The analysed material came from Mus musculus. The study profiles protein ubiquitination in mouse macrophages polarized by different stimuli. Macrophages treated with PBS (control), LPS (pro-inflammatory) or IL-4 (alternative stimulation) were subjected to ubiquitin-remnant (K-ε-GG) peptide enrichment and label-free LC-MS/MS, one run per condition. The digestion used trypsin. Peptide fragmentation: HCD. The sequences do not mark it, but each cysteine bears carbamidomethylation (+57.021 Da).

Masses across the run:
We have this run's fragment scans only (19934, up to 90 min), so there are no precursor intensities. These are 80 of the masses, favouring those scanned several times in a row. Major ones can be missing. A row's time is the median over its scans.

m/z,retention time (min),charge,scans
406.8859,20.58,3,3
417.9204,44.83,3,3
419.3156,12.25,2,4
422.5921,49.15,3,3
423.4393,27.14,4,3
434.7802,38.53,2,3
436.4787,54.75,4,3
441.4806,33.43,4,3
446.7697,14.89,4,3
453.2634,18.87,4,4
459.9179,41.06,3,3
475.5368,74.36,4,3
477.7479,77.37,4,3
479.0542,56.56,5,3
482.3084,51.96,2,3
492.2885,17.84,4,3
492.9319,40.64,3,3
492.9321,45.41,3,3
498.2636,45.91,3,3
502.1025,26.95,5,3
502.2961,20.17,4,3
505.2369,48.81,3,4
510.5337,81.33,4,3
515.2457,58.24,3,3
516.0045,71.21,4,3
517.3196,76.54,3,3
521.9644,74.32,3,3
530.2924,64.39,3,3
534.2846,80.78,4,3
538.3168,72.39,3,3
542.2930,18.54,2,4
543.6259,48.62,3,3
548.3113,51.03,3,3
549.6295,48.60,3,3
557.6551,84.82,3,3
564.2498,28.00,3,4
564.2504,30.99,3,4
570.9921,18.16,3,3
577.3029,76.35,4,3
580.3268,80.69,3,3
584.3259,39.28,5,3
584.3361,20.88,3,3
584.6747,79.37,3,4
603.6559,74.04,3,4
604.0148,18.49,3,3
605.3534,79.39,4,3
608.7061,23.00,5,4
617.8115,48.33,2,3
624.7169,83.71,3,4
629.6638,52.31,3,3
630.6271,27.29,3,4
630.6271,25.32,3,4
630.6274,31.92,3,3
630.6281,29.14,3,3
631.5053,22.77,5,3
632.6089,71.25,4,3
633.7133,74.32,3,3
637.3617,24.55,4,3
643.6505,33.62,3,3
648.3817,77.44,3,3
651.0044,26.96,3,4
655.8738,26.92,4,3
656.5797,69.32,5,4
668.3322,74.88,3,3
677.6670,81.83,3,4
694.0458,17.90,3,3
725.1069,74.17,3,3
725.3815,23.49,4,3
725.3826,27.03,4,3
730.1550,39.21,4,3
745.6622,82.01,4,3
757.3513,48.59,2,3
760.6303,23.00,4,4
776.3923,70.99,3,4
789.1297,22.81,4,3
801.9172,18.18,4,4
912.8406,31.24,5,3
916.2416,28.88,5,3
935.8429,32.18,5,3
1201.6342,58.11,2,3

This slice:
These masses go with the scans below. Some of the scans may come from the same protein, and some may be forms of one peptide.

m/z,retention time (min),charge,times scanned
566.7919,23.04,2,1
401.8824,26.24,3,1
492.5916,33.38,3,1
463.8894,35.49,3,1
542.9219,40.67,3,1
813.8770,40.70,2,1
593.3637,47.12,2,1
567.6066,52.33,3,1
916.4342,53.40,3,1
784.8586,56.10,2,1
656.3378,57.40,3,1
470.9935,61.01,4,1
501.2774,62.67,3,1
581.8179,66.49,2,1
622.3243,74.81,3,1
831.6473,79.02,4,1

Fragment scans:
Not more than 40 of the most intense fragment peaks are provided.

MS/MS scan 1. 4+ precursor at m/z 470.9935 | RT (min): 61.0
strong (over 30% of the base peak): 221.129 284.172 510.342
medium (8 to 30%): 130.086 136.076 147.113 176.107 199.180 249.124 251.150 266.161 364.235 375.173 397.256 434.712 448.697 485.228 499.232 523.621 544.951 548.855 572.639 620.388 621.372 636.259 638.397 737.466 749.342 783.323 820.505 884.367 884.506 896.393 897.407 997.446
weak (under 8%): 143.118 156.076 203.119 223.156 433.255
Proposed peptide: TFDRFCGLM[Oxidation]VQLLHK [99%]
Fragment annotation: 147.113: y1; 284.172: y2; 397.256: y3; 510.342: y4; 638.397: y5; 737.466: y6; 884.506: y7; 544.951: y13³⁺; 249.124: b2; 884.367: b7; 997.446: b8; 499.232: b8²⁺; 130.086: y1-NH3; 266.161: y2-H2O; 621.372: y5-NH3; 820.505: y7-CH4SO; 221.129: a2; 223.156: int(LH-CO); 251.150: int(LH); 364.235: int(LLH)

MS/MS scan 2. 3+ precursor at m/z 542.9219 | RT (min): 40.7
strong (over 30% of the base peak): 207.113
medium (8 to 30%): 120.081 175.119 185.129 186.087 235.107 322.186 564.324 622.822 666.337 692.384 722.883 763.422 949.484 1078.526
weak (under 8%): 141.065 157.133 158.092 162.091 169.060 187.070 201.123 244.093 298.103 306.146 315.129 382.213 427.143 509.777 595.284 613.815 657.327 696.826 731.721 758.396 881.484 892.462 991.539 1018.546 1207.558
Proposed peptide: SFANEEGEAQK[GG]FR [99%]
Fragment annotation: 175.119: y1; 322.186: y2; 564.324: y3; 692.384: y4; 763.422: y5; 382.213: y5²⁺; 892.462: y6; 949.484: y7; 1078.526: y8; 1207.558: y9; 696.826: y11²⁺; 235.107: b2; 306.146: b3; 158.092: y1-NH3; 595.284: y9-H2O²⁺; 207.113: a2; 169.060: int(EG-H2O); 186.087: int(AN); 187.070: int(EG); 244.093: int(NE); 315.129: int(ANE); 120.081: immonium F

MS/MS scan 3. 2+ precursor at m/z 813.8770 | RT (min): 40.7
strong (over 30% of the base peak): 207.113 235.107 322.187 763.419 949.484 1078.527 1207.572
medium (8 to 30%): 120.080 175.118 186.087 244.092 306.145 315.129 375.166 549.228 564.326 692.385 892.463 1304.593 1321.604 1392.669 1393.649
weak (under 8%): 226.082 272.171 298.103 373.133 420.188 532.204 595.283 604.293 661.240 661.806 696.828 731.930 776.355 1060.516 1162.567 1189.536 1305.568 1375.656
Same neutral mass as scan 2, at another charge and at about the same time. The peaks in common include scan 2's y3, y4, y5, y6, y7, y8, y9 and y11²⁺.
Proposed peptide: SFANEEGEAQK[GG]FR [99%]
Fragment annotation: 175.118: y1; 322.187: y2; 564.326: y3; 692.385: y4; 763.419: y5; 892.463: y6; 949.484: y7; 1078.527: y8; 1207.572: y9; 604.293: y9²⁺; 1321.604: y10; 696.828: y11²⁺; 235.107: b2; 306.145: b3; 420.188: b4; 549.228: b5; 1305.568: b11; 1060.516: y8-H2O; 595.283: y9-H2O²⁺; 1304.593: y10-NH3; 532.204: b5-NH3; 661.240: b6-NH3; 207.113: a2; 186.087: int(AN); 226.082: int(NE-H2O); 244.092: int(NE); 315.129: int(ANE); 373.133: int(NEE); 120.080: immonium F

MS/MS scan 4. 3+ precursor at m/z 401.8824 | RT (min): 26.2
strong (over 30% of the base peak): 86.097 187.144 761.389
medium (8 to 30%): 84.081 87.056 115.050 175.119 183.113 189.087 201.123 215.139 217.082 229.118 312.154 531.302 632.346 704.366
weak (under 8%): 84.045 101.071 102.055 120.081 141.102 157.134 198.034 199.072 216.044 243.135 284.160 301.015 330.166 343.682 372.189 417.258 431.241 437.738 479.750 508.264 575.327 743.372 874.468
Proposed peptide: LDTLETNK[GG]R [99%]
Fragment annotation: 175.119: y1; 417.258: y2; 531.302: y3; 632.346: y4; 761.389: y5; 874.468: y6; 437.738: y6²⁺; 229.118: b2; 330.166: b3; 743.372: y5-H2O; 372.189: y5-H2O²⁺; 479.750: y7-NH3²⁺; 312.154: b3-H2O; 201.123: a2; 187.144: int(TL-CO); 189.087: int(DT-CO); 199.072: int(DT-H2O); 215.139: int(TL); 217.082: int(DT); 243.135: int(LE); 84.045: immonium E-H2O; 86.097: immonium L/I; 87.056: immonium N; 102.055: immonium E

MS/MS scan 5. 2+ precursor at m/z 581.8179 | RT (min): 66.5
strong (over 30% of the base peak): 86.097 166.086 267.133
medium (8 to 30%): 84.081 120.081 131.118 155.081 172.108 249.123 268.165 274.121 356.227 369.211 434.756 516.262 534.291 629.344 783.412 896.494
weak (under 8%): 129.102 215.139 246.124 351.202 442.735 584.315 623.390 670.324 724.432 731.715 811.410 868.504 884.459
Proposed peptide: ICK[GG]LPGITF [99%]
Fragment annotation: 166.086: y1; 267.133: y2; 534.291: y5; 274.121: b2; 516.262: b3; 629.344: b4; 783.412: b6; 896.494: b7; 249.123: y2-H2O; 246.124: a2; 868.504: a7; 155.081: int(PG); 215.139: int(IT); 268.165: int(LPG); 356.227: int(K[GG]L); 369.211: int(PGIT); 86.097: immonium L/I; 120.081: immonium F

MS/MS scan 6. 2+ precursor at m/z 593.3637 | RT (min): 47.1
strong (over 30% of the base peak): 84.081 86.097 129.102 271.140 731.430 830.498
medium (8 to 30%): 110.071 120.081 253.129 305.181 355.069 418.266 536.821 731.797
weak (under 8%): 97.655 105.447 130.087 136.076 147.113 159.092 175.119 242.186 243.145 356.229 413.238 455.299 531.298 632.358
Proposed peptide: LK[GG]VVDVIGTK [99%]
Fragment annotation: 147.113: y1; 305.181: y3; 418.266: y4; 632.358: y6; 731.430: y7; 830.498: y8; 536.821: y9²⁺; 356.229: b2; 455.299: b3; 129.102: y1-H2O; 130.087: y1-NH3; 413.238: int(VVDV); 84.081: immonium K-NH3; 86.097: immonium L/I

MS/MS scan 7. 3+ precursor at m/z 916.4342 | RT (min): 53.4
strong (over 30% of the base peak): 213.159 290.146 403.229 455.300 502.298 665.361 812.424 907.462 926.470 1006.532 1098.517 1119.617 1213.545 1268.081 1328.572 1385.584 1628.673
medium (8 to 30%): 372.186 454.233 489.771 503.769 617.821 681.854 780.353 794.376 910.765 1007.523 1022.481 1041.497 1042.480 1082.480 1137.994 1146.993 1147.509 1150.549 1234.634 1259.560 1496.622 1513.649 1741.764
Proposed peptide: LVK[GG]EGEHVIDQGDDGDNFYVIDR [99%]
Fragment annotation: 290.146: y2; 403.229: y3; 502.298: y4; 665.361: y5; 812.424: y6; 926.470: y7; 1041.497: y8; 1098.517: y9; 1213.545: y10; 1328.572: y11; 1385.584: y12; 1513.649: y13; 1628.673: y14; 1741.764: y15; 1082.480: y19²⁺; 1146.993: y20²⁺; 1268.081: y21²⁺; 213.159: b2; 455.300: b3; 907.462: b7; 454.233: b7²⁺; 1006.532: b8; 503.769: b8²⁺; 1119.617: b9; 1234.634: b10; 617.821: b10²⁺; 681.854: b11²⁺; 1496.622: y13-NH3; 1137.994: y20-H2O²⁺; 1259.560: y21-NH3²⁺; 910.765: precursor-NH3³⁺; 372.186: int(K[GG]E)

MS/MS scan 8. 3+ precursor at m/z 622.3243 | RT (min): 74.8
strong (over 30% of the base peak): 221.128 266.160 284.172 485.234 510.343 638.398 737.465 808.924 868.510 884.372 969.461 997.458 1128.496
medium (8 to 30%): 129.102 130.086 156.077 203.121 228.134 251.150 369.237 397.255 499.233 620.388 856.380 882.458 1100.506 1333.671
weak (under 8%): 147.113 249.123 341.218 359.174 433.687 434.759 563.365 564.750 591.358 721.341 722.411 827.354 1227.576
Against scan 1, the neutral mass is about 15.99 Da lighter. The peaks in common include that scan's b8, b8²⁺, y1, y2, y3, y4, y5 and y6. Shifted by that mass: scan 1's y7 to 868.510.
Proposed peptide: TFDRFCGLMVQLLHK [99%]
Fragment annotation: 147.113: y1; 284.172: y2; 397.255: y3; 510.343: y4; 638.398: y5; 737.465: y6; 369.237: y6²⁺; 868.510: y7; 434.759: y7²⁺; 808.924: y13²⁺; 882.458: y14²⁺; 249.123: b2; 827.354: b6; 884.372: b7; 997.458: b8; 499.233: b8²⁺; 1128.496: b9; 564.750: b9²⁺; 1227.576: b10; 129.102: y1-H2O; 130.086: y1-NH3; 266.160: y2-H2O; 433.687: b7-H2O²⁺; 221.128: a2; 856.380: a7; 969.461: a8; 1100.506: a9; 228.134: int(VQ); 251.150: int(LH); 341.218: int(VQL); 359.174: int(MVQ)

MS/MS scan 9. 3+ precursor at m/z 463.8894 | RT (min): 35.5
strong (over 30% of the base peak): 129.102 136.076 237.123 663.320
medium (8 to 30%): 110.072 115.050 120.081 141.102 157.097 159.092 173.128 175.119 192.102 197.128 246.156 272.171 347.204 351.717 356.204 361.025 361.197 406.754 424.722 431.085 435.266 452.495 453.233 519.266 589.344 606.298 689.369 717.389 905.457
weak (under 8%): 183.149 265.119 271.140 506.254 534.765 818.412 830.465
Proposed peptide: YTGYK[GG]GSSAWR [99%]
Fragment annotation: 175.119: y1; 361.197: y2; 519.266: y4; 606.298: y5; 663.320: y6; 905.457: y7; 453.233: y7²⁺; 534.765: y8²⁺; 265.119: b2; 237.123: a2; 136.076: immonium Y; 159.092: immonium W

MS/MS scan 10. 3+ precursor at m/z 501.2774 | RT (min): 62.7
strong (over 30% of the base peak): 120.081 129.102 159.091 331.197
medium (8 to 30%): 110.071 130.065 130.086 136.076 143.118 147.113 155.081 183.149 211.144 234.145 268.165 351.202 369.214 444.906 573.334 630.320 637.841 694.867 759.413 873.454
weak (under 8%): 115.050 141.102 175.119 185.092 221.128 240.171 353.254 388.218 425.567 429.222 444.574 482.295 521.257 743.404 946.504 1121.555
Proposed peptide: LPGITFNWK[GG]PSK [99%]
Fragment annotation: 147.113: y1; 234.145: y2; 331.197: y3; 573.334: y4; 759.413: y5; 873.454: y6; 694.867: y11²⁺; 211.144: b2; 268.165: b3; 482.295: b5; 743.404: b7; 129.102: y1-H2O; 130.086: y1-NH3; 183.149: a2; 240.171: a3; 155.081: int(PG); 185.092: int(PS); 369.214: int(PGIT); 429.222: int(WK[GG]); 630.320: int(PGITFN); 120.081: immonium F; 159.091: immonium W

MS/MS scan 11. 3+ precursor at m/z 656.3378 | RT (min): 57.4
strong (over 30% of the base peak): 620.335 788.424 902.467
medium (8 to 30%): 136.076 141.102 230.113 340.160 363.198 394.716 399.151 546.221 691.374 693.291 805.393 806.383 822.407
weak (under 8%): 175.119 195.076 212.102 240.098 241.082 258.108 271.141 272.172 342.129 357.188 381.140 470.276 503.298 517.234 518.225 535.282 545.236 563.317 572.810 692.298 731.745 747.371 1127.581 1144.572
Proposed peptide: QETGFFLK[GG]NPAGSITSR [99%]
Fragment annotation: 175.119: y1; 363.198: y3; 563.317: y5; 620.335: y6; 691.374: y7; 788.424: y8; 394.716: y8²⁺; 902.467: y9; 572.810: y10²⁺; 258.108: b2; 1127.581: y10-NH3; 240.098: b2-H2O; 241.082: b2-NH3; 342.129: b3-NH3; 399.151: b4-NH3; 545.236: b5-H2O; 546.221: b5-NH3; 692.298: b6-H2O; 693.291: b6-NH3; 805.393: b7-H2O; 230.113: a2; 212.102: int(NP); 340.160: int(NPAG); 357.188: int(K[GG]N); 503.298: int(FLK[GG])

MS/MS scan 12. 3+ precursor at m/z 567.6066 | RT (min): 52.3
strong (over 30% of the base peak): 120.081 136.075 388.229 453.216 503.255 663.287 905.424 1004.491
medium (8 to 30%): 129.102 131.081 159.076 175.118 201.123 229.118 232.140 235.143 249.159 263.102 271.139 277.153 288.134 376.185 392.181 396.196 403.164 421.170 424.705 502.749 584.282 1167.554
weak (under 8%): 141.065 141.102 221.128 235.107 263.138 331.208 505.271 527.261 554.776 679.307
Proposed peptide: GTFDIYVK[GG]CDGVGR [99%]
Fragment annotation: 175.118: y1; 232.140: y2; 331.208: y3; 388.229: y4; 503.255: y5; 663.287: y6; 905.424: y7; 453.216: y7²⁺; 1004.491: y8; 502.749: y8²⁺; 1167.554: y9; 584.282: y9²⁺; 159.076: b2; 421.170: b4; 141.065: b2-H2O; 288.134: b3-H2O; 403.164: b4-H2O; 679.307: b6-H2O; 131.081: a2; 201.123: int(DI-CO); 229.118: int(DI); 235.107: int(FD-CO); 235.143: int(YV-CO); 249.159: int(IY-CO); 263.102: int(FD); 263.138: int(YV); 277.153: int(IY); 376.185: int(FDI); 392.181: int(DIY); 120.081: immonium F; 136.075: immonium Y

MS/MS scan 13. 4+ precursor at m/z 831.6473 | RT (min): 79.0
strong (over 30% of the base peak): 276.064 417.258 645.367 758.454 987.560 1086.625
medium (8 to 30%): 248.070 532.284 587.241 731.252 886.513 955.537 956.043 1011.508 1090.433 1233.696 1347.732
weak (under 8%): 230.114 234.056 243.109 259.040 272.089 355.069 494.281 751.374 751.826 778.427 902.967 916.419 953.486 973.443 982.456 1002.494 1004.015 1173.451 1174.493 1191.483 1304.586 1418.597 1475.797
Proposed peptide: N[Deamidated]CSGM[Oxidation]SSHLVTINTEAEQNFVTQLLDK[GG]R [90%]
Fragment annotation: 417.258: y2; 532.284: y3; 645.367: y4; 758.454: y5; 886.513: y6; 987.560: y7; 494.281: y7²⁺; 1086.625: y8; 1233.696: y9; 1347.732: y10; 1475.797: y11; 902.967: y14²⁺; 953.486: y15²⁺; 276.064: b2; 1090.433: b10; 1191.483: b11; 1418.597: b13; 259.040: b2-NH3; 1173.451: b11-H2O; 587.241: b11-H2O²⁺; 751.826: b14-NH3²⁺; 248.070: a2; 230.114: int(TQ); 243.109: int(QN)

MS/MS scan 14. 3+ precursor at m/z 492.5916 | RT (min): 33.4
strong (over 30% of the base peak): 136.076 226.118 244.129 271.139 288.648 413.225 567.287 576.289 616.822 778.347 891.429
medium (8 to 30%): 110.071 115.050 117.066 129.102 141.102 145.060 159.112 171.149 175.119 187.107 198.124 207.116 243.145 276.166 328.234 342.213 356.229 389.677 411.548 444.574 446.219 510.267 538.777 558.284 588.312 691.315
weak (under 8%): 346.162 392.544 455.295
Proposed peptide: GSVVK[GG]LSDYHTR [99%]
Fragment annotation: 175.119: y1; 276.166: y2; 413.225: y3; 207.116: y3²⁺; 576.289: y4; 288.648: y4²⁺; 691.315: y5; 346.162: y5²⁺; 778.347: y6; 389.677: y6²⁺; 891.429: y7; 446.219: y7²⁺; 567.287: y8²⁺; 616.822: y9²⁺; 411.548: y9³⁺; 444.574: y10³⁺; 145.060: b2; 244.129: b3; 226.118: b3-H2O; 117.066: a2; 159.112: int(SV-CO); 187.107: int(SV); 328.234: int(K[GG]L-CO); 342.213: int(VK[GG]); 356.229: int(K[GG]L); 455.295: int(VK[GG]L); 558.284: int(K[GG]LSD); 110.071: immonium H; 136.076: immonium Y

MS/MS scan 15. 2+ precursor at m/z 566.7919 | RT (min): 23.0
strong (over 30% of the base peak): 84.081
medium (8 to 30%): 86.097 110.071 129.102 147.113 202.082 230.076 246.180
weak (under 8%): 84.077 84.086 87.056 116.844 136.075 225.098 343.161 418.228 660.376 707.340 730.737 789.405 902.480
Proposed peptide: NDLEK[GG]GDVK with an M+1 precursor [90%]
Fragment annotation: 147.113: y1; 246.180: y2; 418.228: y4; 789.405: y6; 902.480: y7; 230.076: b2; 343.161: b3; 129.102: y1-H2O; 87.056: a1; 202.082: a2; 84.081: immonium K-NH3; 86.097: immonium L/I

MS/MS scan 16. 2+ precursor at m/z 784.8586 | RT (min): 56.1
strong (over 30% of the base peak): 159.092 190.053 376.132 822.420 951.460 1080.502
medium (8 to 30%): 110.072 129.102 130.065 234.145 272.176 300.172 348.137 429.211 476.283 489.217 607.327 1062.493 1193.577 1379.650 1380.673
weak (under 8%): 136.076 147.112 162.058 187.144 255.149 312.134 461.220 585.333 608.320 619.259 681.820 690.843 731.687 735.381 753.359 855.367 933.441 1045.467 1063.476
Proposed peptide: [Acetyl]-M[Oxidation]WLEESQMK[GG]SK [99%]
Fragment annotation: 147.112: y1; 234.145: y2; 476.283: y3; 607.327: y4; 735.381: y5; 822.420: y6; 951.460: y7; 1080.502: y8; 1193.577: y9; 1379.650: y10; 190.053: b1; 376.132: b2; 489.217: b3; 129.102: y1-H2O; 933.441: y7-H2O; 1062.493: y8-H2O; 1063.476: y8-NH3; 681.820: y10-NH3²⁺; 312.134: b2-CH4SO; 162.058: a1; 348.137: a2; 461.220: a3; 272.176: int(WL-CO); 300.172: int(WL); 429.211: int(WLE); 159.092: immonium W

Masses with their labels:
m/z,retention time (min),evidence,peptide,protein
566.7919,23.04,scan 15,NDLEK[GG]GDVK with an M+1 precursor,Copb1
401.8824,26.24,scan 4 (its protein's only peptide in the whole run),LDTLETNK[GG]R,Trim13 (rests on one peptide)
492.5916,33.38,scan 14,GSVVK[GG]LSDYHTR,Clec4d
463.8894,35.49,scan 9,YTGYK[GG]GSSAWR,Ero1b
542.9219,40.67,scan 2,SFANEEGEAQK[GG]FR,Tap1
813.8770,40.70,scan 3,SFANEEGEAQK[GG]FR,Tap1
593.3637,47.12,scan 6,LK[GG]VVDVIGTK,Prkar2b
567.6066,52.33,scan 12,GTFDIYVK[GG]CDGVGR,Prkar2b
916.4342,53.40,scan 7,LVK[GG]EGEHVIDQGDDGDNFYVIDR,Prkar2b
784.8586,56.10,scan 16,[Acetyl]-M[Oxidation]WLEESQMK[GG]SK,Clec4d
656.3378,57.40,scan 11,QETGFFLK[GG]NPAGSITSR,Tap1
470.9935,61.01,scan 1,TFDRFCGLM[Oxidation]VQLLHK,Emg1
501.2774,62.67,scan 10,LPGITFNWK[GG]PSK,Clec4d
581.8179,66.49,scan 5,ICK[GG]LPGITF,Clec4d
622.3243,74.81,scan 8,TFDRFCGLMVQLLHK,Emg1
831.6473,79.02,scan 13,N[Deamidated]CSGM[Oxidation]SSHLVTINTEAEQNFVTQLLDK[GG]R,Clec4d

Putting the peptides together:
- Scans 2, 3 and 11: 2 peptides of Antigen peptide transporter 1 (Tap1, P21958). These scans cover residues 247-263 and 355-367 of its 724 residues.
- Scans 5, 10, 13, 14 and 16: 5 peptides of C-type lectin domain family 4 member D (Clec4d, Q9Z2H6). These scans cover residues 1-11, 52-63, 110-137 and 205-219 of its 219 residues.
- Scans 6, 7 and 12: 3 peptides of cAMP-dependent protein kinase type II-beta regulatory subunit (Prkar2b, P31324). These scans cover residues 172-208 and 284-293 of its 416 residues.